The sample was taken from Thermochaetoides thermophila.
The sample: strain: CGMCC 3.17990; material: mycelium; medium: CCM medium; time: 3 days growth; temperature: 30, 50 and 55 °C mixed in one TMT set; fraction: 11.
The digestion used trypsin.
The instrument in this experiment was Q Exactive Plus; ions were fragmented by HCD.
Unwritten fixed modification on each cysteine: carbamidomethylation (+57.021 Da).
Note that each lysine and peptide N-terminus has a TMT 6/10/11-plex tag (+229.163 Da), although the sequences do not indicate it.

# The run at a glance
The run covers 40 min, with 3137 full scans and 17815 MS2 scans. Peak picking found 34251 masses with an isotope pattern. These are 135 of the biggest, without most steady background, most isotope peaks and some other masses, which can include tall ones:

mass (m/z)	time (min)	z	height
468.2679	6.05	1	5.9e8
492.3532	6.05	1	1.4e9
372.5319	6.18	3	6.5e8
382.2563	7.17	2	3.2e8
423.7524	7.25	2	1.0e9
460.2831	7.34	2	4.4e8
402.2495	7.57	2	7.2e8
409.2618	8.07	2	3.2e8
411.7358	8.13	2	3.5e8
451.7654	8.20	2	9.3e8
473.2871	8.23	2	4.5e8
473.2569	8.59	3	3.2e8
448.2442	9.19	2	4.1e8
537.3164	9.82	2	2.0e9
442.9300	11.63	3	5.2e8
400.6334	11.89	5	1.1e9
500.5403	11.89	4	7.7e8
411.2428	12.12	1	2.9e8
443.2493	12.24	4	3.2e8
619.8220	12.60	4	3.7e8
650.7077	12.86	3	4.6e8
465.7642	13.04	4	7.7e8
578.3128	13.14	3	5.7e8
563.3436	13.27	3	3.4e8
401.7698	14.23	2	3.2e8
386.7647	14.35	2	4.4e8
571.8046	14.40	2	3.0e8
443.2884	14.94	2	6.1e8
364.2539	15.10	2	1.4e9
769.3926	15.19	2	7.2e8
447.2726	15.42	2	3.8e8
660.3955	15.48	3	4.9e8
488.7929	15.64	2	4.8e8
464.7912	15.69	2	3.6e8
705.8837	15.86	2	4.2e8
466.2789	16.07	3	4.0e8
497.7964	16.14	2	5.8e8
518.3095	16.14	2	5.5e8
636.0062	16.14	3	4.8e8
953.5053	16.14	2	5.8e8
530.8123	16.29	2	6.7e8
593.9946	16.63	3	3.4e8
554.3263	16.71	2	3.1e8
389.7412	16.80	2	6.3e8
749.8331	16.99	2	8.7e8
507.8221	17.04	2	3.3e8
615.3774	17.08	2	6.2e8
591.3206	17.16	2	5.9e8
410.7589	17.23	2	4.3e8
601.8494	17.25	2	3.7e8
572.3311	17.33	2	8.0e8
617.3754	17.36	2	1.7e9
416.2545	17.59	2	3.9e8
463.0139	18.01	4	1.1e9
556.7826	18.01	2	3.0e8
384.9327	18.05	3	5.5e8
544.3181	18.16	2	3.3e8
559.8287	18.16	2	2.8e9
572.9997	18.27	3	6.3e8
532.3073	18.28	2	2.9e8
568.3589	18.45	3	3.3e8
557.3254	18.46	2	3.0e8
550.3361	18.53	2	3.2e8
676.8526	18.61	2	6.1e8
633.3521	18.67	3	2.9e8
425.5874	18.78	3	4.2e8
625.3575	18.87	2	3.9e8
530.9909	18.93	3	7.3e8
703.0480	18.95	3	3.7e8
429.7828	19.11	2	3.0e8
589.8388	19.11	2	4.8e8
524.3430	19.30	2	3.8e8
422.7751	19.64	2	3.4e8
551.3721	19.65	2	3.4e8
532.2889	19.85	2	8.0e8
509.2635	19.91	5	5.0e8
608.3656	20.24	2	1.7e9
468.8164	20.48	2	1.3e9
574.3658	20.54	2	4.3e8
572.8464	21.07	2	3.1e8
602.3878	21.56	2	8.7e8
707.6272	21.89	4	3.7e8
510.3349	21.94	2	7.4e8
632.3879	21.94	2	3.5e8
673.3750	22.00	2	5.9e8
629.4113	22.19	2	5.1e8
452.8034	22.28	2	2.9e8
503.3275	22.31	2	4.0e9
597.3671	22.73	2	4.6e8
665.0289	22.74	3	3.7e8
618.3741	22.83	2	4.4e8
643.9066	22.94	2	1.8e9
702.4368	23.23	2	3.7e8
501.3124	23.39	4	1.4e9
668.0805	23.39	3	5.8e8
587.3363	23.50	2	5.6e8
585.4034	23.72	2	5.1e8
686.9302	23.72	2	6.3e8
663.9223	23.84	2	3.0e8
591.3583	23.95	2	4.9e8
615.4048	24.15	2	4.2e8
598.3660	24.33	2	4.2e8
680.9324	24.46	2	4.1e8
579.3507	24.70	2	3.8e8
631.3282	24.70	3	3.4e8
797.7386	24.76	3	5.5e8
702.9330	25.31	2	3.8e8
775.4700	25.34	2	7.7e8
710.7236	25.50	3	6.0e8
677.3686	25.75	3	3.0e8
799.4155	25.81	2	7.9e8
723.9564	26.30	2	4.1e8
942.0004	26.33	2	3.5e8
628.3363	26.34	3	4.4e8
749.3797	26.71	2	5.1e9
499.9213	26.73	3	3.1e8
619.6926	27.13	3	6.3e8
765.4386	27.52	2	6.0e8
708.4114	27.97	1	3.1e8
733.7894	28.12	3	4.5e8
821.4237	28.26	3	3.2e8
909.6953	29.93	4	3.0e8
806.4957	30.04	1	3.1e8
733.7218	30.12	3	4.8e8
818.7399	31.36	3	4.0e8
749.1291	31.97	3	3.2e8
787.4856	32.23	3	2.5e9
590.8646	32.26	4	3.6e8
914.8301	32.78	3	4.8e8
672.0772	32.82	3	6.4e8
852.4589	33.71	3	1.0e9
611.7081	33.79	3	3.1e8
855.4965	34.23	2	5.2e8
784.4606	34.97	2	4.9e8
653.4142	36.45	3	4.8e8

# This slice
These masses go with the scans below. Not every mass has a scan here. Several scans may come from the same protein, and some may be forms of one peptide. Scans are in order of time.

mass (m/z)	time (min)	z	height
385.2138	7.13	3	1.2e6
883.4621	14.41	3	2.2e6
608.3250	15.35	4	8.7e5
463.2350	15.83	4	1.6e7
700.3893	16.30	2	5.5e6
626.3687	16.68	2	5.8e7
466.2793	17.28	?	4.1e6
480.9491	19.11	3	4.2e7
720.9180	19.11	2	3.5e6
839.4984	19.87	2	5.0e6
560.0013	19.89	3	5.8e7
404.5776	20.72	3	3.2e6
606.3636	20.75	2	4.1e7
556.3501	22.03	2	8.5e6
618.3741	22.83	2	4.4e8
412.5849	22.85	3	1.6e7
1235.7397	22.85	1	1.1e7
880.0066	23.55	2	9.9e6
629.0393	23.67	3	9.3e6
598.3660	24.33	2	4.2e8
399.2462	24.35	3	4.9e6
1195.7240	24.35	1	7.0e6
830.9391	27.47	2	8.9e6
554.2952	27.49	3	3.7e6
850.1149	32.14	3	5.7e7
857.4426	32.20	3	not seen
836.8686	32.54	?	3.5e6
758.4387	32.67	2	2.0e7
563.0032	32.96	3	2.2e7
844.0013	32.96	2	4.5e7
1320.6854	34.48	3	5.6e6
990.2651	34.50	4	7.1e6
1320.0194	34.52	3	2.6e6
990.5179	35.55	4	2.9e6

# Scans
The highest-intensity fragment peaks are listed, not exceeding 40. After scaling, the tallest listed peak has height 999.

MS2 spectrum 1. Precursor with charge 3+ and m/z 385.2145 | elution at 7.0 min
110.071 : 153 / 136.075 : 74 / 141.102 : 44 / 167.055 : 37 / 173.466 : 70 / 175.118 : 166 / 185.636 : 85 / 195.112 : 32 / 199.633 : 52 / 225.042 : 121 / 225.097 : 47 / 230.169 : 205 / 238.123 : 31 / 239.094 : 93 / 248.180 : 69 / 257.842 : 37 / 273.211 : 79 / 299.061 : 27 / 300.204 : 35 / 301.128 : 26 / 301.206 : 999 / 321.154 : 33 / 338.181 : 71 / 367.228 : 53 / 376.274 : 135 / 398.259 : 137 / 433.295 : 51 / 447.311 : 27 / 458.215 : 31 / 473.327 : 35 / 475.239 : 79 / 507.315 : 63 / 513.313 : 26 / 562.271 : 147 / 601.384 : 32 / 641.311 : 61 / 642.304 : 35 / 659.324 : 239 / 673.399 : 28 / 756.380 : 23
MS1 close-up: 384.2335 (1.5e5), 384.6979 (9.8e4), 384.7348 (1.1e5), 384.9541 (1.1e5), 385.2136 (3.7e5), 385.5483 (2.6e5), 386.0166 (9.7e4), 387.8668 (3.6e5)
Rank 1: APPPSHYR 99%
Source protein: non-specific serine/threonine protein kinase (CTHT_0000300, G0RXT3, Chaetomium thermophilum)
What each peak is:
b1 301.206
y5 659.324
whole tag 230.169
y1 175.118
imm H 110.071
y4 562.271
b2 398.259
y3 475.239
a1 273.211
imm Y 136.075
y2 338.181
y5-H2O 641.311
internal SH 225.097
y2-NH3 321.154
internal PP 195.112
y3-NH3 458.215
y3 2+ 238.123
internal HY 301.128
y6 756.380

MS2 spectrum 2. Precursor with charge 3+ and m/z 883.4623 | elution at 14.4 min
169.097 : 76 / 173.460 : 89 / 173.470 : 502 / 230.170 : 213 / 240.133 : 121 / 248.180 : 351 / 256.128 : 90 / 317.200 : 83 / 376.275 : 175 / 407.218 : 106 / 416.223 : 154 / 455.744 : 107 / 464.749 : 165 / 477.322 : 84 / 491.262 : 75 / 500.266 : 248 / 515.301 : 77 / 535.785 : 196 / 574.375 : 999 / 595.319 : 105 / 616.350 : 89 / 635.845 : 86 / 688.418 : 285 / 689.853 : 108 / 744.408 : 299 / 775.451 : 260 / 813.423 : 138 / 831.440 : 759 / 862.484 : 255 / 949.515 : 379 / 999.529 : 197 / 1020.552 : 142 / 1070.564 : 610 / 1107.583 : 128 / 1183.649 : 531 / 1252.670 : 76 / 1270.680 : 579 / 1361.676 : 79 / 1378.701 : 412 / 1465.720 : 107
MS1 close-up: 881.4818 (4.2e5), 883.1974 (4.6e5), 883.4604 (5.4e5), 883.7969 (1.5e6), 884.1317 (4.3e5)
Rank 1: SPTTQSPAALSPSSSASSSNPTK 99%
Source protein: Nudix hydrolase domain-containing protein (CTHT_0056710, G0SCC3, Chaetomium thermophilum)
What each peak is:
y3 574.375
b6 831.440
b9 1070.564
b11 1270.680
b10 1183.649
y12 1378.701
y7 949.515
b5 744.408
y4 688.418
y5 775.451
y6 862.484
whole tag 230.170
b8 999.529
y1 376.275
y8 1020.552
b6-H2O 813.423
y9 1107.583
internal PAA 240.133
y12 2+ 689.853
y13 1465.720
internal SPA 256.128
b4 616.350
y2 477.322
b1 317.200
y12-NH3 1361.676
b3 515.301
internal PA 169.097
b11-H2O 1252.670

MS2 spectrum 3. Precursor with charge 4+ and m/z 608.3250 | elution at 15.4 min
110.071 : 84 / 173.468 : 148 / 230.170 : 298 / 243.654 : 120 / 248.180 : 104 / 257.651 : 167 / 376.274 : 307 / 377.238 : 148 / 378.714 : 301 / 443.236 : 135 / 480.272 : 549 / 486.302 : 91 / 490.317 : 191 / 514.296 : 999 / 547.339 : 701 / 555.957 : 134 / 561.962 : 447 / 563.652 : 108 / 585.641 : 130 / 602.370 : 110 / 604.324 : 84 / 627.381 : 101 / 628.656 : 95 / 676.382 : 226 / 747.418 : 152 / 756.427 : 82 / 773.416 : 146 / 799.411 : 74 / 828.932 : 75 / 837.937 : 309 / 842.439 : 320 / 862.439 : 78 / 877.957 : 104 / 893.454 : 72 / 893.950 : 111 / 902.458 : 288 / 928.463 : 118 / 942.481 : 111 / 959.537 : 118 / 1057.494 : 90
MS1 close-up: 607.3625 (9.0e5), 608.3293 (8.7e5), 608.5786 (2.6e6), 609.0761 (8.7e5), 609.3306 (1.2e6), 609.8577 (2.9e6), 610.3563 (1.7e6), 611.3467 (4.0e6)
Rank 1: FHIEEE[-18.0106]GKGTDAEGNK 80%; else FHIEEEGKGT[-18.0106]DAEGNK 5%; else something else 15%
Source protein: Phosphoglycerate kinase (CTHT_0037370, G0S7X8, Chaetomium thermophilum)
What each peak is for the first candidate:
b2 514.296
y3 547.339
b11 3+ 561.962
b11 2+ 842.439
y12 2+ 837.937
y1 376.274
b4 2+ 378.714
whole tag 230.170
y13 2+ 902.458
y4 676.382
y2 490.317
b2 2+ 257.651
y5 747.418
b1 377.238
y11 2+ 773.416
b5 2+ 443.236
b12 3+ 585.641
b13 2+ 942.481
y13-NH3 2+ 893.950
b12 2+ 877.957
b3 627.381
b13 3+ 628.656
a2 486.302
imm H 110.071
b4 756.427
y6 862.439
y12-H2O 2+ 828.932
y13-H2O 2+ 893.454

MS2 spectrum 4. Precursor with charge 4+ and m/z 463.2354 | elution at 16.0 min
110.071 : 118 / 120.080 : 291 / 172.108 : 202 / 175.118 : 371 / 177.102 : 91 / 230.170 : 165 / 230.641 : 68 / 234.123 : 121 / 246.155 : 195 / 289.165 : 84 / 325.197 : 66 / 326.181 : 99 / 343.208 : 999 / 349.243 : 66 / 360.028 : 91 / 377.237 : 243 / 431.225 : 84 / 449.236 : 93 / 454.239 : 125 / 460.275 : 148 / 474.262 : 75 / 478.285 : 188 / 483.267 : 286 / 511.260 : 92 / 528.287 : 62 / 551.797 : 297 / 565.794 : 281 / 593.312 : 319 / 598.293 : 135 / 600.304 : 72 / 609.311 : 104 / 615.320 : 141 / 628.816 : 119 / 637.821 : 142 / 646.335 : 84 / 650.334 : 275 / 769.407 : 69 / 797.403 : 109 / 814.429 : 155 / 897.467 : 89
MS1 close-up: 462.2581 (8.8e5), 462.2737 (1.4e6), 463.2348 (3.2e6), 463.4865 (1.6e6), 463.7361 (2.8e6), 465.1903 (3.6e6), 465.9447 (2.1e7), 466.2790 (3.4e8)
Rank 1: no peptide assigned

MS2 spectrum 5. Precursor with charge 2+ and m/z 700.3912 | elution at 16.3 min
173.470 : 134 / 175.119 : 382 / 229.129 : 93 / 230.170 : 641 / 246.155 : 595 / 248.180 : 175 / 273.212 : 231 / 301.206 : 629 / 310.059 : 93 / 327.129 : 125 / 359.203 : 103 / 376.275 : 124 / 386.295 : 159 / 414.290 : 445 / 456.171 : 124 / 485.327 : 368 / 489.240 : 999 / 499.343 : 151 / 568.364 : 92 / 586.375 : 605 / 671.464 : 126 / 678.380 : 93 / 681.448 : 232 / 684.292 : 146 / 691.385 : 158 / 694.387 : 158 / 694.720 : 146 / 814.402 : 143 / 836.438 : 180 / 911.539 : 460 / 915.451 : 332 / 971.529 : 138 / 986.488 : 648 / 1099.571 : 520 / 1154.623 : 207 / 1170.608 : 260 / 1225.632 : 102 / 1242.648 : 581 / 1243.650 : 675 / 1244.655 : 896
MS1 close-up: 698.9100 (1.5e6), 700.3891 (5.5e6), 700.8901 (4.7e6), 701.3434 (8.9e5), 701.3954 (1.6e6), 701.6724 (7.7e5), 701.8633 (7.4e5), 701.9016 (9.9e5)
Rank 1: AIATLPDNEAR 99%
Source protein: Pre-mRNA-splicing factor SYF1 (CTHT_0033880, G0S620, Chaetomium thermophilum)
What each peak is:
y4 489.240
y9 986.488
whole tag 230.170
b1 301.206
b4 586.375
y2 246.155
y10 1099.571
b7 911.539
b2 414.290
y1 175.119
b3 485.327
y8 915.451
b5-H2O 681.448
a1 273.212
b9 1154.623
a2 386.295
parent-H2O 2+ 691.385
y6-NH3 684.292
y7 814.402
internal PDN 327.129
internal PDNE 456.171
y2-NH3 229.129
b4-H2O 568.364

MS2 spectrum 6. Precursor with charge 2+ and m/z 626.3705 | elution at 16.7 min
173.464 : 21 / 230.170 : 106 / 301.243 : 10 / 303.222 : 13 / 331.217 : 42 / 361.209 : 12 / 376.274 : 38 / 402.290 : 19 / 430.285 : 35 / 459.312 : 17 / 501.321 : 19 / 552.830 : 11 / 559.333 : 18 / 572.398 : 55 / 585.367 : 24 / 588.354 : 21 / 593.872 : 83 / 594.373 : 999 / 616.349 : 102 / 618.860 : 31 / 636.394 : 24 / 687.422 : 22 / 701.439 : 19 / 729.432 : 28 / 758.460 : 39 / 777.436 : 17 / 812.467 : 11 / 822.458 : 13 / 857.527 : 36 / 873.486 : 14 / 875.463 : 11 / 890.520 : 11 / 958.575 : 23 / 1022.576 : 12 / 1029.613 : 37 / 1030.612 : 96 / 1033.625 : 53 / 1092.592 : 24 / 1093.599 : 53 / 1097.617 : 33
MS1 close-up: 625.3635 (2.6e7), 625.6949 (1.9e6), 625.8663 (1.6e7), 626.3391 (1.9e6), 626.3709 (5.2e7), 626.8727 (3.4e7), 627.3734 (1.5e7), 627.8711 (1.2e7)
Rank 1: TVADLM[+15.9949]K 90%
Source protein: Phosphoglycerate kinase (CTHT_0037370, G0S7X8, Chaetomium thermophilum)
What each peak is:
parent-CH4SO 2+ 594.373
whole tag 230.170
b4 616.349
y3-CH4SO 572.398
b1 331.217
y5-CH4SO 758.460
y1 376.274
y6-CH4SO 857.527
b2 430.285
b5 729.432
y3 636.394
y4-CH4SO 687.422
a4 588.354
a5 701.439
b3 501.321
a2 402.290
y2-CH4SO 459.312
a1 303.222
y5 822.458
b6-CH4SO 812.467

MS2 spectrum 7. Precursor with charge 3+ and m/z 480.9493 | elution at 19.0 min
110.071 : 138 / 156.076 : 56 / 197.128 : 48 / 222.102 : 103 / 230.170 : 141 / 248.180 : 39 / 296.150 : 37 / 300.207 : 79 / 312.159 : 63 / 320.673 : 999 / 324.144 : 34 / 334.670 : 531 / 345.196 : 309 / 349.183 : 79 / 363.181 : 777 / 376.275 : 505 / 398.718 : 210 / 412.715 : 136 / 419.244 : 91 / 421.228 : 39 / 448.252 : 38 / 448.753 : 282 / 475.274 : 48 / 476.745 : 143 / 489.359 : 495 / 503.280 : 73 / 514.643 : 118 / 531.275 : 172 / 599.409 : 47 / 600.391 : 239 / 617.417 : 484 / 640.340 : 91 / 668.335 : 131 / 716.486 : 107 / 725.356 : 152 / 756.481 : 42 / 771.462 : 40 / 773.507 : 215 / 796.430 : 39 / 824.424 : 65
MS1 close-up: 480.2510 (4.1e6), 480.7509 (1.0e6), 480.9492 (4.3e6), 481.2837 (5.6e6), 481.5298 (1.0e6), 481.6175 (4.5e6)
Rank 1: DWHGVQLK 99%
Source protein: Bola-like protein (CTHT_0039840, G0S8P2, Chaetomium thermophilum)
What each peak is:
b4 2+ 363.181
b3 2+ 334.670
y1 376.275
y2 489.359
y3 617.417
b1 345.196
y3-NH3 600.391
y5 773.507
b2 531.275
b4 725.356
b6 2+ 476.745
whole tag 230.170
imm H 110.071
b5 2+ 412.715
b3 668.335
y4 716.486
a3 640.340
a2 503.280
b5 824.424
parent-NH3 3+ 475.274
y3-H2O 599.409
y5-NH3 756.481
a5 796.430
internal WH-CO 296.150
internal WH 324.144

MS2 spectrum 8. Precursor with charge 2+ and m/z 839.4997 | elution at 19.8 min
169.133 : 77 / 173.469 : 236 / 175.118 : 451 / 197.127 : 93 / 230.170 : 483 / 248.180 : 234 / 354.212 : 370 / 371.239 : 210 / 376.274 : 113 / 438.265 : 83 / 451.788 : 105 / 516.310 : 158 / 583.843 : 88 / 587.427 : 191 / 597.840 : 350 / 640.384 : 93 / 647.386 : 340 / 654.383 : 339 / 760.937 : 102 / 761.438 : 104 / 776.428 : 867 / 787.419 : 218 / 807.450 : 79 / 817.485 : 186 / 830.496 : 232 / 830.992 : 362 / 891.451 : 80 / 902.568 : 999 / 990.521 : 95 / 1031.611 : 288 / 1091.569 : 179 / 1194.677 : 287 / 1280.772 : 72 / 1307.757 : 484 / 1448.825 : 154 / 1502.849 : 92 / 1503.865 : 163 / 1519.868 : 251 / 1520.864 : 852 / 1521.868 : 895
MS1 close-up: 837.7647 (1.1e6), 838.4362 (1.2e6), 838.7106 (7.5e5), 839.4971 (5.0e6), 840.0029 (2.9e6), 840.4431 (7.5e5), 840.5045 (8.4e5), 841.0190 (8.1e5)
Rank 1: KTVDEYLPVR 99%
Source protein: Chorismate synthase (CTHT_0015480, G0S202, Chaetomium thermophilum)
What each peak is:
b4 902.568
y6 776.428
b7 1307.757
whole tag 230.170
y1 175.118
y3-NH3 354.212
parent-NH3 2+ 830.992
b6 2+ 597.840
y5 647.386
b7 2+ 654.383
b5 1031.611
b6 1194.677
parent-H2O 2+ 830.496
y3 371.239
b1 587.427
y9 1091.569
b9 1503.865
b5 2+ 516.310
y8 990.521
internal PV 197.127
y7 891.451
internal PV-CO 169.133

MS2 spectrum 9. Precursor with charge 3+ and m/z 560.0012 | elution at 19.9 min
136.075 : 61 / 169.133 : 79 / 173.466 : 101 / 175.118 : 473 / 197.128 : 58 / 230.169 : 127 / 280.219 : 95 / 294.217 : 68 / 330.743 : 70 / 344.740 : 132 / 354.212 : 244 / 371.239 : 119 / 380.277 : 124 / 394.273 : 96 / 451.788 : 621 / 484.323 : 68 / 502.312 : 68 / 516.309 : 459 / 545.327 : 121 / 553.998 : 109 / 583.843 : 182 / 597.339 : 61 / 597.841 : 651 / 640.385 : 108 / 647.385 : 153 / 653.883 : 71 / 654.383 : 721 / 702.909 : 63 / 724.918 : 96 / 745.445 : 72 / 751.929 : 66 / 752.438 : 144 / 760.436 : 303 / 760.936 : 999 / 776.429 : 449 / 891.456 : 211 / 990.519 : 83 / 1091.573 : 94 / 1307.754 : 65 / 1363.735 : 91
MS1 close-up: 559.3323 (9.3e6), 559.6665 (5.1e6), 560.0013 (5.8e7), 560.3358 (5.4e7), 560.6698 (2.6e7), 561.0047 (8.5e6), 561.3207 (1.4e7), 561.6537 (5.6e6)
Same neutral mass as scan 8, at another charge and at about the same time. The peaks in common include that scan's b7 2+, y1, y3, y5, y6, y7, y8 and y9.
Rank 1: KTVDEYLPVR 99%
Source protein: Chorismate synthase (CTHT_0015480, G0S202, Chaetomium thermophilum)
What each peak is:
b7 2+ 654.383
b6 2+ 597.841
b4 2+ 451.788
y1 175.118
b5 2+ 516.309
y6 776.429
y3-NH3 354.212
y7 891.456
y5 647.385
b9 2+ 752.438
b2 2+ 344.740
whole tag 230.169
y3 371.239
parent-H2O 3+ 553.998
b3 2+ 394.273
y9 1091.573
y8 990.519
internal PV-CO 169.133
b1 2+ 294.217
y4 484.323
b7 1307.754
b8 2+ 702.909
imm Y 136.075
internal PV 197.128

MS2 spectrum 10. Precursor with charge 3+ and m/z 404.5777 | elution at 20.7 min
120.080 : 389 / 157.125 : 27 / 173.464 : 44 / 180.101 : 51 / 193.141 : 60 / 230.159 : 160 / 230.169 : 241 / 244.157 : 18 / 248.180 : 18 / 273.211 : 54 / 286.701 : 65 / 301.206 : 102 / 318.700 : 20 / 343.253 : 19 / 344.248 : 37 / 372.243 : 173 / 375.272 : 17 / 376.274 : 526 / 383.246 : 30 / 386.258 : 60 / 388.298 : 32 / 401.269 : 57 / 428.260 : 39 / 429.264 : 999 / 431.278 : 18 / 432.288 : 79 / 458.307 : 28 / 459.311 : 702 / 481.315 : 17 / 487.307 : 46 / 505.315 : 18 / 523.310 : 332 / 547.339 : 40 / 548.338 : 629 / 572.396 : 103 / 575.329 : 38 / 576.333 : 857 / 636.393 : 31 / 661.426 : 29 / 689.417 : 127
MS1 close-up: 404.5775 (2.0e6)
Rank 1: AAGFLM[+15.9949]K 99%
Source protein: Phosphoglycerate kinase (CTHT_0037370, G0S7X8, Chaetomium thermophilum)
What each peak is:
b3 429.264
b4 576.333
y2-CH4SO 459.311
a4 548.338
y1 376.274
imm F 120.080
y2 523.310
whole tag 230.169
b2 372.243
b5 689.417
y3-CH4SO 572.396
b1 301.206
y3-CH4SO 2+ 286.701
a3 401.269
a1 273.211
a2 344.248
y3 636.393
parent-CH4SO 3+ 383.246
a5 661.426
y3 2+ 318.700

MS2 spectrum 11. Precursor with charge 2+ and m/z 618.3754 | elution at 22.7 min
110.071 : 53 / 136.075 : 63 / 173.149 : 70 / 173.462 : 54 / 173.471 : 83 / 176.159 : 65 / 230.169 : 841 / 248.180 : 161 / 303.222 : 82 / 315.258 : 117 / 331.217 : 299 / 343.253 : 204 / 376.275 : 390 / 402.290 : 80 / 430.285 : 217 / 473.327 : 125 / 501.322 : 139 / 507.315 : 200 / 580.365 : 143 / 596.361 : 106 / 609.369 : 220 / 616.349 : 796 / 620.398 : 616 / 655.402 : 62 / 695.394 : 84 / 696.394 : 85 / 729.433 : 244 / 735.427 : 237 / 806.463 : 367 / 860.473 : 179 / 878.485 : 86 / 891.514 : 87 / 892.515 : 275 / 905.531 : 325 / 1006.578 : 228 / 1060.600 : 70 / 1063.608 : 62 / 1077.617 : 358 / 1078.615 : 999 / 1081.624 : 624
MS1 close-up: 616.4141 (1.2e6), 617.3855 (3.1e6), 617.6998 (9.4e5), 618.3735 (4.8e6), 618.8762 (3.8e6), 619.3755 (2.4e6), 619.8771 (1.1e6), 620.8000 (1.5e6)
Compared with scan 6, the neutral mass is about 15.99 Da lighter. The peaks in common include scan 6's b1, b2, b3, b4, b5 and y1. Shifted by that mass: that scan's y3 to 620.398, y5 to 806.463.
Rank 1: TVADLMK 99%
Source protein: Phosphoglycerate kinase (CTHT_0037370, G0S7X8, Chaetomium thermophilum)
What each peak is:
whole tag 230.169
b4 616.349
y3 620.398
y1 376.275
y5 806.463
y6 905.531
b1 331.217
b5 729.433
y4 735.427
parent-H2O 2+ 609.369
b2 430.285
y2 507.315
b6 860.473
b3 501.322
a3 473.327
a1 303.222
a2 402.290

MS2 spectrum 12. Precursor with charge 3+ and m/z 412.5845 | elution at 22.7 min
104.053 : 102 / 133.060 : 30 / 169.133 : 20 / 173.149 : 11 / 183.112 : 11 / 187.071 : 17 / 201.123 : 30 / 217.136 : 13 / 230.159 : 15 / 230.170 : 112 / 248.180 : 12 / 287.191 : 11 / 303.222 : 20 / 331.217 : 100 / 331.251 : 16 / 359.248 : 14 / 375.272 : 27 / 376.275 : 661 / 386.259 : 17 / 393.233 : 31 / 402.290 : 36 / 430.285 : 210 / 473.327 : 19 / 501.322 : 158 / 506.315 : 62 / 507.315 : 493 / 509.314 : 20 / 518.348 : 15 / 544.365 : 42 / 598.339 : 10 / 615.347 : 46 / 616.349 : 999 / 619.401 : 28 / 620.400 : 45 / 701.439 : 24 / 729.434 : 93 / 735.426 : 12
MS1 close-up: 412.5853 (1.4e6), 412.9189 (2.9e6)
The same neutral mass as scan 11, in a different charge state and at about the same time. Recurring here: scan 11's b2, b3, b4, b5, y1, y2, y3 and y4.
Rank 1: TVADLMK 99%
Source protein: Phosphoglycerate kinase (CTHT_0037370, G0S7X8, Chaetomium thermophilum)
What each peak is:
b4 616.349
y1 376.275
y2 507.315
b2 430.285
b3 501.322
whole tag 230.170
imm M 104.053
b1 331.217
b5 729.434
y3 620.400
a2 402.290
a5 701.439
a1 303.222
a3 473.327
internal AD 187.071
y1-NH3 359.248
y4 735.426
b4-H2O 598.339

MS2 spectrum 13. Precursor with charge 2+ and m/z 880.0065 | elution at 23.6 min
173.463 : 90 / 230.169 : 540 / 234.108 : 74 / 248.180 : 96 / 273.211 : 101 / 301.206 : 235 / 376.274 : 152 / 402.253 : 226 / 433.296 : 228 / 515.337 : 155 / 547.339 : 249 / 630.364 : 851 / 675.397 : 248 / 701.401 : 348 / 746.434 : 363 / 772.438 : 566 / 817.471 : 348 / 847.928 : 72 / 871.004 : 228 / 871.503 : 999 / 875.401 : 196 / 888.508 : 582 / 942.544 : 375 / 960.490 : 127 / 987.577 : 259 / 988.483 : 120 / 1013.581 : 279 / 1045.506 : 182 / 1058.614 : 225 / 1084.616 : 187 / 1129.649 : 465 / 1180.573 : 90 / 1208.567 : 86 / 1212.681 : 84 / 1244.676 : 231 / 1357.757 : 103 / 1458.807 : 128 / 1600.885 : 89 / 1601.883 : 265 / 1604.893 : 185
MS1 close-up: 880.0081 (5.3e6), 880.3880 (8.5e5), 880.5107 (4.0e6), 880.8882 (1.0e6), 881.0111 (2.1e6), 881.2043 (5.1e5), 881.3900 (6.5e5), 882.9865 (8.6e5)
Rank 1: ATLDAAVAAAQNGK 99%
Source protein: Phosphoglycerate kinase (CTHT_0037370, G0S7X8, Chaetomium thermophilum)
What each peak is:
b7 871.503
b4 630.364
y7 888.508
b6 772.438
whole tag 230.169
y10 1129.649
b8 942.544
y5 746.434
b5 701.401
y6 817.471
b9 1013.581
y8 987.577
y3 547.339
y4 675.397
b1 301.206
y11 1244.676
y2 433.296
parent-H2O 2+ 871.004
b2 402.253
y9 1058.614
b10 1084.616
b3 515.337
y1 376.274
y13 1458.807
y12 1357.757
a1 273.211
b11 1212.681

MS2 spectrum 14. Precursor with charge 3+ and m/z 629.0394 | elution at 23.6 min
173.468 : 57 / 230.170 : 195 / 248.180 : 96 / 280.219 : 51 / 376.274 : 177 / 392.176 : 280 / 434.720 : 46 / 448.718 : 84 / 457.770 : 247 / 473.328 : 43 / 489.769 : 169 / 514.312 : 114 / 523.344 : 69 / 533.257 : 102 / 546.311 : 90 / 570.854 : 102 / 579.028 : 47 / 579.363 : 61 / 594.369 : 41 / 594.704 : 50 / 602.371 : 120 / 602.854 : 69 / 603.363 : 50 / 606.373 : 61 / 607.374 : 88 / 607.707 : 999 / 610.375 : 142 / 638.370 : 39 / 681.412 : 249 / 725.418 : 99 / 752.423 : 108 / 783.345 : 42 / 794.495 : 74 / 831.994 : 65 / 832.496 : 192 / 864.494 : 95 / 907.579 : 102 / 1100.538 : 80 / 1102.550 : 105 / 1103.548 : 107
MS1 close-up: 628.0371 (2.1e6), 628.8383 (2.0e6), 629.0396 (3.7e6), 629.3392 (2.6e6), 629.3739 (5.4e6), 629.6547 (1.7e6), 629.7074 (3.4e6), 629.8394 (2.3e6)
Rank 1: KM[+15.9949]EDLIASFK 99%
Source protein: Chorismate synthase (CTHT_0015480, G0S202, Chaetomium thermophilum)
What each peak is:
parent-CH4SO 3+ 607.707
y4 681.412
whole tag 230.170
y1 376.274
b4 2+ 489.769
y3 610.375
y6 907.579
b5 2+ 546.311
y5 794.495
b6 2+ 602.854
y2 523.344
b7 2+ 638.370

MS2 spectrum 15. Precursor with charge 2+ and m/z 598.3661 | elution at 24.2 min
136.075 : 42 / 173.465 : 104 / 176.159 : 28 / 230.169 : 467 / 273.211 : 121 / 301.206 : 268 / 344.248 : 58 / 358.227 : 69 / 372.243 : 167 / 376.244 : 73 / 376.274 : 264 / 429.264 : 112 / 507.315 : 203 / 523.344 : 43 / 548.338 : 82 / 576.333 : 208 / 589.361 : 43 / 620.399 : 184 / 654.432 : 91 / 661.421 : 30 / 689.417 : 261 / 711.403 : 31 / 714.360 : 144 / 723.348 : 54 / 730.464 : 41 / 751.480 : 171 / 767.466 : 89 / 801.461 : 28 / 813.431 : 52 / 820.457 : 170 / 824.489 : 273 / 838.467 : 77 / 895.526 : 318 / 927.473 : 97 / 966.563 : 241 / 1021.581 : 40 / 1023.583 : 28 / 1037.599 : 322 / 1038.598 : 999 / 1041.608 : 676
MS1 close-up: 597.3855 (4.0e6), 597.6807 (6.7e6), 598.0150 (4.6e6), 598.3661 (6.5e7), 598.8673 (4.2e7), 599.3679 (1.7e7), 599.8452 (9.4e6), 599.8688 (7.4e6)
Compared with scan 10, this peptide measures about 15.99 Da lighter. The peaks in common include that scan's b1, b2, b3, b4, b5 and y1. Shifted by that mass: that scan's y2 to 507.315, y3 to 620.399.
Rank 1: AAGFLMK 99%
Source protein: Phosphoglycerate kinase (CTHT_0037370, G0S7X8, Chaetomium thermophilum)
What each peak is:
whole tag 230.169
y6 895.526
y5 824.489
b1 301.206
y1 376.274
b5 689.417
b4 576.333
y2 507.315
y3 620.399
b6 820.457
b2 372.243
a1 273.211
b3 429.264
y4 767.466
a4 548.338
a2 344.248
parent-H2O 2+ 589.361
a5 661.421
Another precursor seems to contribute: QPGSDVNLPPVVLAR, charge 3, m/z 597.68; its peaks: y6 654.432, b5 714.360, y7 751.480, b6 813.431, b7 927.473

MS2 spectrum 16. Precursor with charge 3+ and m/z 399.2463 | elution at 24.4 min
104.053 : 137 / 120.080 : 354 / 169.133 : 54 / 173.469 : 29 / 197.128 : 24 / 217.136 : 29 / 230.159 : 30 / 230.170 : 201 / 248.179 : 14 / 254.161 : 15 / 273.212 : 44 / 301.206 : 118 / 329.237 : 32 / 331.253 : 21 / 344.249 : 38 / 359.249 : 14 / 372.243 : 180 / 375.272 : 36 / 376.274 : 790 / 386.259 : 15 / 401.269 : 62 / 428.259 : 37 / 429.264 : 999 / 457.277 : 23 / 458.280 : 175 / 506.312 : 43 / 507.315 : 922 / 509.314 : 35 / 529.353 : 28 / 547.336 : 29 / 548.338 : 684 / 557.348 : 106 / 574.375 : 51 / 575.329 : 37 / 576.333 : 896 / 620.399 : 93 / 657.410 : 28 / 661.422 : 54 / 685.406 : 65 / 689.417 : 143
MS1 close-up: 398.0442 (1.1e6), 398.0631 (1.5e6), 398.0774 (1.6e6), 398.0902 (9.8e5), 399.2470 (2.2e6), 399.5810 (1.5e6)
The same neutral mass as scan 15, at another charge and at about the same time. Shared peaks include scan 15's b1, b2, b3, b4, b5, y1, y2 and y3.
Rank 1: AAGFLMK 99%
Source protein: Phosphoglycerate kinase (CTHT_0037370, G0S7X8, Chaetomium thermophilum)
What each peak is:
b3 429.264
y2 507.315
b4 576.333
y1 376.274
a4 548.338
imm F 120.080
whole tag 230.170
b2 372.243
b5 689.417
imm M 104.053
b1 301.206
y3 620.399
a3 401.269
a5 661.422
a1 273.212
a2 344.249
y2 2+ 254.161
y1-NH3 359.249

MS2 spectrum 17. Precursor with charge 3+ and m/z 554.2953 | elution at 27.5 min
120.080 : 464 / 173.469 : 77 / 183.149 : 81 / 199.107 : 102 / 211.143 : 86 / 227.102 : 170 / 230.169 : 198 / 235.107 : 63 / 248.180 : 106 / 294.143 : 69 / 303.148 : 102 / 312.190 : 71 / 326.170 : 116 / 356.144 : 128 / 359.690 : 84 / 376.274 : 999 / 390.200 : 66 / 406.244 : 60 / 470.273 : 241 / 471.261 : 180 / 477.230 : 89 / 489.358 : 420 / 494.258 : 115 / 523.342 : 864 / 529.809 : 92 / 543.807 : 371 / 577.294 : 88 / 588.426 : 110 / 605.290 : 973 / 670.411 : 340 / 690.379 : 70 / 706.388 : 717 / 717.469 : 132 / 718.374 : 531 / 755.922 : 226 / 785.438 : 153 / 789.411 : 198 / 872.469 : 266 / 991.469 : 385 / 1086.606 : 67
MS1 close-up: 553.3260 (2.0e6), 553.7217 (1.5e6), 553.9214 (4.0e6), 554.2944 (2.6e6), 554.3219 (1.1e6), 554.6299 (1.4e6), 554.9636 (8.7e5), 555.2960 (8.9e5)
Rank 1: CSQLASDFFK 99%
Source protein: non-specific serine/threonine protein kinase (CTHT_0034970, G0S6N1, Chaetomium thermophilum)
What each peak is:
y1 376.274
b3 605.290
y2 523.342
b4 718.374
imm F 120.080
b7 991.469
y3 670.411
y5 872.469
b5 789.411
whole tag 230.169
y4 785.438
b2 477.230
a3 577.294
a4 690.379
b1 390.200

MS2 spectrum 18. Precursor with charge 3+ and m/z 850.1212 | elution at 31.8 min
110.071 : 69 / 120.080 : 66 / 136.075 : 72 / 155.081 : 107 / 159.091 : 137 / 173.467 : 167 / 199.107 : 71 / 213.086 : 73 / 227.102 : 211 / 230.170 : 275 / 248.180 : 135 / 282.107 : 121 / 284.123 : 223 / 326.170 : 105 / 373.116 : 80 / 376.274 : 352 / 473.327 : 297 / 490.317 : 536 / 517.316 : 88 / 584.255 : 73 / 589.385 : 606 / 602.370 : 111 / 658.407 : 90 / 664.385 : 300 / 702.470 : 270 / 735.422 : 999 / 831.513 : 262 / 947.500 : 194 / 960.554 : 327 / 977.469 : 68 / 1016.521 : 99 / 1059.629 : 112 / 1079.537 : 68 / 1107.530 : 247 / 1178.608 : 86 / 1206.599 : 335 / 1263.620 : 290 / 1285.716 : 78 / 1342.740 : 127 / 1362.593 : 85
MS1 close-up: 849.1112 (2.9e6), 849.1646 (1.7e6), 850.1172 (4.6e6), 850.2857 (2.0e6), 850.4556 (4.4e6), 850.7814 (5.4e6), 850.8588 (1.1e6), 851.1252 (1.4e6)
Rank 1: SVTFAPDCVGPEVEEIVNK 90%
Source protein: Phosphoglycerate kinase (CTHT_0037370, G0S7X8, Chaetomium thermophilum)
What each peak is:
b5 735.422
y3 589.385
y2 490.317
y1 376.274
b9 1206.599
y6 960.554
b4 664.385
b10 1263.620
whole tag 230.170
y4 702.470
y5 831.513
b8 1107.530
internal APD 284.123
internal PE 227.102
b7 947.500
y10 1342.740
y7 1059.629
internal GP 155.081
internal PEV 326.170
y16 2+ 1016.521
b3 517.316
a9 1178.608
internal PDC 373.116
y9 1285.716
internal PEVEE 584.255
internal PD 213.086
internal PE-CO 199.107
a8 1079.537
imm F 120.080

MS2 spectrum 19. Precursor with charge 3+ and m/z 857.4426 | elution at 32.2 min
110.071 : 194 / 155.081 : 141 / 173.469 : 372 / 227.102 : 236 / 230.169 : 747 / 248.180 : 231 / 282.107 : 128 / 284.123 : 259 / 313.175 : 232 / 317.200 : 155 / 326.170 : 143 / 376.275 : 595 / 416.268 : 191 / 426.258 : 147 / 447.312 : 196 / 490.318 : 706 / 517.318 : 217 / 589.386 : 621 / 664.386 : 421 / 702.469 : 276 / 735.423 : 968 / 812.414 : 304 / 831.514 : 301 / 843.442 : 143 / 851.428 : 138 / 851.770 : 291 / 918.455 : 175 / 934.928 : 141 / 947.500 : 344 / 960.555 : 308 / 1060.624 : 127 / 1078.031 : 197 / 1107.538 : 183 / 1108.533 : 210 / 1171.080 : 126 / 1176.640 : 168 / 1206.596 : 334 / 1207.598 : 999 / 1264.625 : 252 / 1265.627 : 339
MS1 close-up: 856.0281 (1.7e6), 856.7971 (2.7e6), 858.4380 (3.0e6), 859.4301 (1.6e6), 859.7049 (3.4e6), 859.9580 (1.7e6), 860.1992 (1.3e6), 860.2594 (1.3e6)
Relative to scan 18, the neutral mass is about 21.96 Da heavier. Shared peaks include that scan's b8, b9, y1, y2, y3, y4, y5 and y6.
Rank 1: SVTFAPDCVGPEVEEIVNK, carrying a sodium ion in place of a proton (+21.982 Da) at an undetermined site 90%
Source protein: Phosphoglycerate kinase (CTHT_0037370, G0S7X8, Chaetomium thermophilum)
What each peak is:
b5 735.423
whole tag 230.169
y2 490.318
y3 589.386
y1 376.275
b4 664.386
b7 947.500
b9 1206.596
y6 960.555
y12 2+ 812.414
y5 831.514
parent-NH3 3+ 851.770
y4 702.469
internal APD 284.123
b3 517.318
b8 isotope 1108.533
y17 2+ 1078.031
b2 416.268
b8 1107.538
y14 2+ 918.455
b1 317.200
internal GP 155.081

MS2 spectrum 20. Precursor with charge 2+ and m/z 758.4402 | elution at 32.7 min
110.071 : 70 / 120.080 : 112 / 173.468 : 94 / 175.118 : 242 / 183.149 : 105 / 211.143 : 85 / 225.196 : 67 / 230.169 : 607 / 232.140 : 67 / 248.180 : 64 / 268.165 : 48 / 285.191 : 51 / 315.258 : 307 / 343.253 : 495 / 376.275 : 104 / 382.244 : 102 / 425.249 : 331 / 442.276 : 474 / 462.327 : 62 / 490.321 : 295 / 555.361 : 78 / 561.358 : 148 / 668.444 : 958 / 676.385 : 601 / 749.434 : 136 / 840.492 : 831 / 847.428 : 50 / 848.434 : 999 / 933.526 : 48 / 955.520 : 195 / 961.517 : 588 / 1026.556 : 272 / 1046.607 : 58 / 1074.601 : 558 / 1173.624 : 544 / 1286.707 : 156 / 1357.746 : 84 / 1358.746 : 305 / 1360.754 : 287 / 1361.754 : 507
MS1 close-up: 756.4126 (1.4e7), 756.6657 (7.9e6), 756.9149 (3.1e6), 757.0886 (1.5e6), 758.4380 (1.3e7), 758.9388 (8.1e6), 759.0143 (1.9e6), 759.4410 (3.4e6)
Rank 1: LFADGDLIPLGR 99%
Source protein: Ferrochelatase (CTHT_0032910, G0S5G8, Chaetomium thermophilum)
What each peak is:
b6 848.434
y6 668.444
y8 840.492
whole tag 230.169
b4 676.385
b7 961.517
b8 1074.601
y11 1173.624
b1 343.253
y4 442.276
y4-NH3 425.249
a1 315.258
b2 490.321
y10 1026.556
y1 175.118
y9 955.520
b3 561.358
parent-H2O 2+ 749.434
imm F 120.080
internal IP-CO 183.149
internal IP 211.143
y5 555.361
y2 232.140
a2 462.327
a8 1046.607
a7 933.526
internal PLG 268.165

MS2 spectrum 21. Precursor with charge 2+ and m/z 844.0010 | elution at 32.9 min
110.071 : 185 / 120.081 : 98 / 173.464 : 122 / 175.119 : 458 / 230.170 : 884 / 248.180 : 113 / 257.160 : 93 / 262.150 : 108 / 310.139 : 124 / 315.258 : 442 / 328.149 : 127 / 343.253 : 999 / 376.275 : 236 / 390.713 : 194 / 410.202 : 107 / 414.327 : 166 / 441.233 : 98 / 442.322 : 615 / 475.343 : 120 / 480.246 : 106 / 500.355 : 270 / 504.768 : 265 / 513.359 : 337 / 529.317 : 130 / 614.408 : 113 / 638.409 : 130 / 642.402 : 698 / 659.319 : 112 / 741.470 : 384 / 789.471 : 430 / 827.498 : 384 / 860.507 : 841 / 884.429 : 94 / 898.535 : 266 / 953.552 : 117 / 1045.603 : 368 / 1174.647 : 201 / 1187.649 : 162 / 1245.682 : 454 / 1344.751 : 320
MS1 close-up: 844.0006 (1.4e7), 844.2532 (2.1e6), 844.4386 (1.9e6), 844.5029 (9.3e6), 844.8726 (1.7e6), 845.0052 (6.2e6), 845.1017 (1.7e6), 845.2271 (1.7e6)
Rank 1: LVAEFAPTELIVR 99%
Source protein: Bola-like protein (CTHT_0039840, G0S8P2, Chaetomium thermophilum)
What each peak is:
b1 343.253
whole tag 230.170
b6 860.507
b4 642.402
b2 442.322
y1 175.119
y11 1245.682
a1 315.258
b5 789.471
y7 827.498
y9 1045.603
b3 513.359
y12 1344.751
y4 500.355
y8 898.535
y10 1174.647
a2 414.327
b9 1187.649
internal PTE 328.149
internal PTE-H2O 310.139
a4 614.408
internal PTEL 441.233
imm F 120.081
y2-NH3 257.160

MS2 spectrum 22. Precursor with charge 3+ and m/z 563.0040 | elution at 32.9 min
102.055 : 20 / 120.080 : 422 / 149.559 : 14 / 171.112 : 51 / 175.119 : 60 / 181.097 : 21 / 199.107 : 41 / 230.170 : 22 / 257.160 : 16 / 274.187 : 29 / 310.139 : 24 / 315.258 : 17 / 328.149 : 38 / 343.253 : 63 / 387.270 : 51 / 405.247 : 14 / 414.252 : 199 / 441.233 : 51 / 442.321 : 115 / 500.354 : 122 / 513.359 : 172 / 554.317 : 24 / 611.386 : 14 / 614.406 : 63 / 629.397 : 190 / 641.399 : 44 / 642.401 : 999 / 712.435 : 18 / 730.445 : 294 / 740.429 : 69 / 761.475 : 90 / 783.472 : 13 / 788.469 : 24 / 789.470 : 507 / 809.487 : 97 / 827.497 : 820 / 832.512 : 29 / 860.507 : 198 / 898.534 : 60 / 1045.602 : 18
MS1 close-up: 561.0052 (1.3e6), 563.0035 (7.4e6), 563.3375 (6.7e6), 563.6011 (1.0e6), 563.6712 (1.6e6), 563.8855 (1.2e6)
The same neutral mass as scan 21, at another charge and at about the same time. Recurring here: that scan's b4, b5, b6, y1, y4, y7, y8 and y9.
Rank 1: LVAEFAPTELIVR 99%
Source protein: Bola-like protein (CTHT_0039840, G0S8P2, Chaetomium thermophilum)
What each peak is:
b4 642.401
y7 827.497
b5 789.470
imm F 120.080
y6 730.445
y7 2+ 414.252
b6 860.507
y5 629.397
b3 513.359
y4 500.354
b2 442.321
y7-H2O 809.487
a5 761.475
a4 614.406
b1 343.253
y8 898.534
y1 175.119
internal PTEL 441.233
internal VA 171.112
y3 387.270
internal PT 199.107
internal PTE 328.149
a6 832.512
y2 274.187
internal PTE-H2O 310.139
internal PTELI 554.317
whole tag 230.170
internal PT-H2O 181.097
imm E 102.055
y9 1045.602
y6-H2O 712.435
a1 315.258
y2-NH3 257.160
y5-H2O 611.386
y7-H2O 2+ 405.247

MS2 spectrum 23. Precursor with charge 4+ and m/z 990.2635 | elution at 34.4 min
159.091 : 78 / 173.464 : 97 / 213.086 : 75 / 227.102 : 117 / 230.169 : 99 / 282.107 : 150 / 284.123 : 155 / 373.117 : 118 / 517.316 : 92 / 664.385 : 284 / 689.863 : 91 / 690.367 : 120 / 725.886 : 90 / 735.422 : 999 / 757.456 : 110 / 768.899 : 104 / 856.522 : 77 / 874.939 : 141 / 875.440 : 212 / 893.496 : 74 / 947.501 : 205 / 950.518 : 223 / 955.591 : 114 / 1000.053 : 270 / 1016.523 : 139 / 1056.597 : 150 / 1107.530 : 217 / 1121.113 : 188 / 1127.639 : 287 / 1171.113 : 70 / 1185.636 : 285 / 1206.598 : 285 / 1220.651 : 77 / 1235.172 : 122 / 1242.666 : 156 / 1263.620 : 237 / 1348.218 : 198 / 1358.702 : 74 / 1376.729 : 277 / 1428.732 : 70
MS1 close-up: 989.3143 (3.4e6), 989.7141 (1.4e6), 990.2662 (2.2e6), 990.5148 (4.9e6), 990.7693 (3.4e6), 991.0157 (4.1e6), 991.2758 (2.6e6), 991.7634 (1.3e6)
Against scan 18, the neutral mass is about 1409.68 Da heavier. Shared peaks include scan 18's b3, b4, b5, b7, b8, b9 and b10.
Rank 1: SVTFAPDCVGPEVEEIVNKADN[+0.9840]GDVVLLENLR 99%
Source protein: Phosphoglycerate kinase (CTHT_0037370, G0S7X8, Chaetomium thermophilum)
What each peak is:
b5 735.422
y10 1127.639
y19 2+ 1185.636
b9 1206.598
b4 664.385
y23 2+ 1376.729
y16 2+ 1000.053
b10 1263.620
y15 2+ 950.518
b8 1107.530
b7 947.501
y22 2+ 1348.218
y18 2+ 1121.113
y11 1242.666
internal APD 284.123
y17 2+ 1056.597
y20 2+ 1235.172
internal PDC 373.117
internal PE 227.102
y8 955.591
y6 757.456
whole tag 230.169
b3 517.316
y7 856.522
internal PD 213.086
b21 2+ 1358.702
y14 2+ 893.496
y13 1428.732

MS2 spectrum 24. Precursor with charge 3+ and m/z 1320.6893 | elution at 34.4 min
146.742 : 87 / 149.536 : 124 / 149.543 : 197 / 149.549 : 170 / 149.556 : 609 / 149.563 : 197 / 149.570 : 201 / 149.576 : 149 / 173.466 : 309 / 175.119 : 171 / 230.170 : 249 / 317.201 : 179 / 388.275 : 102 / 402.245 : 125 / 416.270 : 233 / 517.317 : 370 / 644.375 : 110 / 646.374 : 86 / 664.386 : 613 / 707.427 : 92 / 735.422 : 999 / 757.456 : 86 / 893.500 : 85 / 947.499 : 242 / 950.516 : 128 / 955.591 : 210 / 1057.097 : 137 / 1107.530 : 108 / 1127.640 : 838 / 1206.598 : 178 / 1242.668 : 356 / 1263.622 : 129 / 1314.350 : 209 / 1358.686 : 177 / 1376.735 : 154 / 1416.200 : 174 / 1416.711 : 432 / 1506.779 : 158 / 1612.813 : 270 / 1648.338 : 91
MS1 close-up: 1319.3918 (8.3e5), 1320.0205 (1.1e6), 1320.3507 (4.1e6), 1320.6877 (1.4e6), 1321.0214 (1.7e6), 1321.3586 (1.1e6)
Rank 1: SVTFAPDCVGPEVEEIVNKADN[+0.9840]GDVVLLENLR as its M+2 isotope 90%
Source protein: Phosphoglycerate kinase (CTHT_0037370, G0S7X8, Chaetomium thermophilum)
What each peak is:
b5 735.422
y10 1127.640
b4 664.386
b22 2+ isotope 1416.711
b3 517.317
y11 1242.668
whole tag 230.170
b7 947.499
b2 416.270
y8 955.591
parent-NH3 3+ 1314.350
b1 317.201
b9 1206.598
b21 2+ 1358.686
b22 2+ 1416.200
y1 175.119
y23 2+ 1376.735
b10 1263.622
y15 2+ 950.516
y3 402.245
y5 644.375
b8 1107.530
a2 388.275
a5 707.427
b4-H2O 646.374
y6 757.456
y14 2+ 893.500

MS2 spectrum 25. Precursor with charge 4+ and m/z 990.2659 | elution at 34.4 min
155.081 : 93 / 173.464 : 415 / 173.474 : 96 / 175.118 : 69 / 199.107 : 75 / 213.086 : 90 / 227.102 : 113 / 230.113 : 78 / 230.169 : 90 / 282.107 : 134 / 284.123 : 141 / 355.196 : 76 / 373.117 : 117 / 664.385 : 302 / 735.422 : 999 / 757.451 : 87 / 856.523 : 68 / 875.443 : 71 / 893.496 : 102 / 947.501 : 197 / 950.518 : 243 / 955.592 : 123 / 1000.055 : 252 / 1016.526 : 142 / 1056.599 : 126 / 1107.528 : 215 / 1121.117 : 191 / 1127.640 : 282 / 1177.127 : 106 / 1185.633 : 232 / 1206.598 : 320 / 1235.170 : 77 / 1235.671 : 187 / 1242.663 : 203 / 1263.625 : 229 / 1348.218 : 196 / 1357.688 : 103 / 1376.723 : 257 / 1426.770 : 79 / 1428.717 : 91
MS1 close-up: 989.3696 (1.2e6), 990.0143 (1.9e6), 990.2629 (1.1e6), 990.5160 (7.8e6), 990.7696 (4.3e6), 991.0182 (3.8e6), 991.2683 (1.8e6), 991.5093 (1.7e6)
Same precursor as scan 23 and at about the same time. The peaks in common include that scan's y15 2+, y16 2+, y17 2+, y18 2+, y19 2+, y20 2+, y22 2+ and y23 2+.
Rank 1: SVTFAPDCVGPEVEEIVNKADN[+0.9840]GDVVLLENLR 99%
Source protein: Phosphoglycerate kinase (CTHT_0037370, G0S7X8, Chaetomium thermophilum)
What each peak is:
b5 735.422
b9 1206.598
b4 664.385
y10 1127.640
y23 2+ 1376.723
y16 2+ 1000.055
y15 2+ 950.518
y19 2+ 1185.633
b10 1263.625
b8 1107.528
y11 1242.663
b7 947.501
y22 2+ 1348.218
y18 2+ 1121.117
y20 2+ isotope 1235.671
internal APD 284.123
y17 2+ 1056.599
y8 955.592
internal PDC 373.117
internal PE 227.102
y19-NH3 2+ 1177.127
y12 1357.688
y14 2+ 893.496
internal GP 155.081
y13 1428.717
internal PD 213.086
whole tag 230.169
y6 757.451
y20 2+ 1235.170
internal PE-CO 199.107
y1 175.118
y7 856.523

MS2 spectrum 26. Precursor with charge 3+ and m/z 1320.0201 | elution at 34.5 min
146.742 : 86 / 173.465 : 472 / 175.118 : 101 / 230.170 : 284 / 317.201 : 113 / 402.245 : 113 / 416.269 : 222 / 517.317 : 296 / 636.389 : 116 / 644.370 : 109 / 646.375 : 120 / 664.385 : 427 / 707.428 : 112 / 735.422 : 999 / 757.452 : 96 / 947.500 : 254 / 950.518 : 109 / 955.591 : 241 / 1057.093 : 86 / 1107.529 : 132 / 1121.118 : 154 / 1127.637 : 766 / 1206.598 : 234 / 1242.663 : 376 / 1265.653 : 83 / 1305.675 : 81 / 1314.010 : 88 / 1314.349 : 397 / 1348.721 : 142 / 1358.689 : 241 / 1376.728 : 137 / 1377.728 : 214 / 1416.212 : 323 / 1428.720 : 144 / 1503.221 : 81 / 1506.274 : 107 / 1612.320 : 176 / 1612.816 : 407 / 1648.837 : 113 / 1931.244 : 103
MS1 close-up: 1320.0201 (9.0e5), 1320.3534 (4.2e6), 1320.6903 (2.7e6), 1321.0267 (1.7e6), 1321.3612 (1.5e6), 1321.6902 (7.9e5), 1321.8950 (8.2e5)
Same neutral mass as scan 25, in a different charge state and at about the same time. The peaks in common include that scan's y6, y8, y10, y11, y13, y15 2+, y18 2+ and y23 2+.
Rank 1: SVTFAPDCVGPEVEEIVNKADN[+0.9840]GDVVLLENLR 99%
Source protein: Phosphoglycerate kinase (CTHT_0037370, G0S7X8, Chaetomium thermophilum)
What each peak is:
b5 735.422
y10 1127.637
b4 664.385
y27 2+ isotope 1612.816
parent-NH3 3+ 1314.349
y11 1242.663
b22 2+ 1416.212
b3 517.317
whole tag 230.170
b7 947.500
y8 955.591
b21 2+ 1358.689
b9 1206.598
b2 416.269
y27 2+ 1612.320
y18 2+ 1121.118
y13 1428.720
y23 2+ 1376.728
b8 1107.529
b4-H2O 646.375
a4 636.389
b27-H2O 2+ 1648.837
y3 402.245
b1 317.201
a5 707.428
y5 644.370
y15 2+ 950.518
y25 2+ 1506.274
y1 175.118
y6 757.452
parent-H2O 3+ 1314.010
b19 2+ 1265.653

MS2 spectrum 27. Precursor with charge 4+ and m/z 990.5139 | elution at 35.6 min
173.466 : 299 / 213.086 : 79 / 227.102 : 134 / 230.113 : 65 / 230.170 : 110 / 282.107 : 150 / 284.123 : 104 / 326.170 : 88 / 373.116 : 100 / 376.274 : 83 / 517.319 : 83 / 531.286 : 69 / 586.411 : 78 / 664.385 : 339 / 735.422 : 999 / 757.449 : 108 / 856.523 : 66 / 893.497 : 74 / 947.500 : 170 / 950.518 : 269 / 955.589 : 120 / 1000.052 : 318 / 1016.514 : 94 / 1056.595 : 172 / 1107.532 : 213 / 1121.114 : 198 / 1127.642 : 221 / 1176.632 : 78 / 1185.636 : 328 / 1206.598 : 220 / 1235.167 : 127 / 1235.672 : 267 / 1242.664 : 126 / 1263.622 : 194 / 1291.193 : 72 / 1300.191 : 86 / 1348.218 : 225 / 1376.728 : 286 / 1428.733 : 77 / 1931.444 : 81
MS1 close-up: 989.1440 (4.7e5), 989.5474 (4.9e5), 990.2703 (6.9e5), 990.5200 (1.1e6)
Rank 1: SVTFAPDCVGPEVEEIVNKADN[+0.9840]GDVVLLENLR as its M+1 isotope 90%
Source protein: Phosphoglycerate kinase (CTHT_0037370, G0S7X8, Chaetomium thermophilum)
What each peak is:
b5 735.422
b4 664.385
y19 2+ 1185.636
y16 2+ 1000.052
y23 2+ 1376.728
y15 2+ 950.518
y20 2+ isotope 1235.672
y22 2+ 1348.218
y10 1127.642
b9 1206.598
b8 1107.532
y18 2+ 1121.114
b10 1263.622
y17 2+ 1056.595
b7 947.500
internal PE 227.102
y20 2+ 1235.167
y11 1242.664
y8 955.589
whole tag 230.170
y6 757.449
internal APD 284.123
internal PDC 373.116
internal PEV 326.170
b3 517.319
internal PD 213.086
y19-H2O 2+ 1176.632
y13 1428.733
y14 2+ 893.497
y4 531.286
y7 856.523

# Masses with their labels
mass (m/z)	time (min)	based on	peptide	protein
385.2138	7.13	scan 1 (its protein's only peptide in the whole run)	APPPSHYR	non-specific serine/threonine protein kinase (G0RXT3) (rests on one peptide)
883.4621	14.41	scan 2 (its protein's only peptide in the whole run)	SPTTQSPAALSPSSSASSSNPTK	Nudix hydrolase domain-containing protein (G0SCC3) (rests on one peptide)
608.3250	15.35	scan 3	FHIEEE[-18.0106]GKGTDAEGNK (site uncertain)	Phosphoglycerate kinase (G0S7X8)
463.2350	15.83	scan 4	unassigned	-
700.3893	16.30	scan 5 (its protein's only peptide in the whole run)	AIATLPDNEAR	Pre-mRNA-splicing factor SYF1 (G0S620) (rests on one peptide)
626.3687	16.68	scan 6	TVADLM[+15.9949]K	Phosphoglycerate kinase (G0S7X8)
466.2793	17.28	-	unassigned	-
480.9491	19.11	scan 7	DWHGVQLK	Bola-like protein (G0S8P2)
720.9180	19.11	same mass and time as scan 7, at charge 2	DWHGVQLK	Bola-like protein (G0S8P2)
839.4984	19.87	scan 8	KTVDEYLPVR	Chorismate synthase (G0S202)
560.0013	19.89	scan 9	KTVDEYLPVR	Chorismate synthase (G0S202)
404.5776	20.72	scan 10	AAGFLM[+15.9949]K	Phosphoglycerate kinase (G0S7X8)
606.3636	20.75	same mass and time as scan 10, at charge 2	AAGFLM[+15.9949]K	Phosphoglycerate kinase (G0S7X8)
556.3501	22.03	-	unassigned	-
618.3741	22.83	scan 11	TVADLMK	Phosphoglycerate kinase (G0S7X8)
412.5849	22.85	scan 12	TVADLMK	Phosphoglycerate kinase (G0S7X8)
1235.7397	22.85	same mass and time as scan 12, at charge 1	TVADLMK	Phosphoglycerate kinase (G0S7X8)
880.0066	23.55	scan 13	ATLDAAVAAAQNGK	Phosphoglycerate kinase (G0S7X8)
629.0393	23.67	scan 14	KM[+15.9949]EDLIASFK	Chorismate synthase (G0S202)
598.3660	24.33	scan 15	AAGFLMK	Phosphoglycerate kinase (G0S7X8)
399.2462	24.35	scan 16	AAGFLMK	Phosphoglycerate kinase (G0S7X8)
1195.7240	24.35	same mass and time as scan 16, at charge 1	AAGFLMK	Phosphoglycerate kinase (G0S7X8)
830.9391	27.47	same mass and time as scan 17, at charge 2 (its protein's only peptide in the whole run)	CSQLASDFFK	non-specific serine/threonine protein kinase (G0S6N1) (rests on one peptide)
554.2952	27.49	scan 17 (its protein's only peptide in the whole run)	CSQLASDFFK	non-specific serine/threonine protein kinase (G0S6N1) (rests on one peptide)
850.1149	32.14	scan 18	SVTFAPDCVGPEVEEIVNK	Phosphoglycerate kinase (G0S7X8)
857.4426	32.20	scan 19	SVTFAPDCVGPEVEEIVNK, carrying a sodium ion in place of a proton (+21.982 Da) at an undetermined site	Phosphoglycerate kinase (G0S7X8)
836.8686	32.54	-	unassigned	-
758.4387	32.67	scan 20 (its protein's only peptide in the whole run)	LFADGDLIPLGR	Ferrochelatase (G0S5G8) (rests on one peptide)
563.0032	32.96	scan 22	LVAEFAPTELIVR	Bola-like protein (G0S8P2)
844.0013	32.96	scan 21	LVAEFAPTELIVR	Bola-like protein (G0S8P2)
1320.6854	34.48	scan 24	SVTFAPDCVGPEVEEIVNKADN[+0.9840]GDVVLLENLR as its M+2 isotope	Phosphoglycerate kinase (G0S7X8)
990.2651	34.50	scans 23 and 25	SVTFAPDCVGPEVEEIVNKADN[+0.9840]GDVVLLENLR	Phosphoglycerate kinase (G0S7X8)
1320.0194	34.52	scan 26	SVTFAPDCVGPEVEEIVNKADN[+0.9840]GDVVLLENLR	Phosphoglycerate kinase (G0S7X8)
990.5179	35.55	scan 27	SVTFAPDCVGPEVEEIVNKADN[+0.9840]GDVVLLENLR as its M+1 isotope	Phosphoglycerate kinase (G0S7X8)

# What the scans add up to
- Scans 3, 6, 10, 11, 12, 13, 15, 16, 18, 19, 23, 24, 25, 26 and 27: 6 peptides of Phosphoglycerate kinase (CTHT_0037370, G0S7X8, Chaetomium thermophilum). These scans cover residues 92-139, 185-191, 265-271 and 354-367 of its 418 residues.
- Scans 7, 21 and 22: 2 peptides of Bola-like protein (CTHT_0039840, G0S8P2, Chaetomium thermophilum). These scans cover residues 102-114 and 155-162 of its 166 residues.
- Scans 8, 9 and 14: 2 peptides of Chorismate synthase (CTHT_0015480, G0S202, Chaetomium thermophilum). These scans cover residues 191-200 and 209-218 of its 427 residues.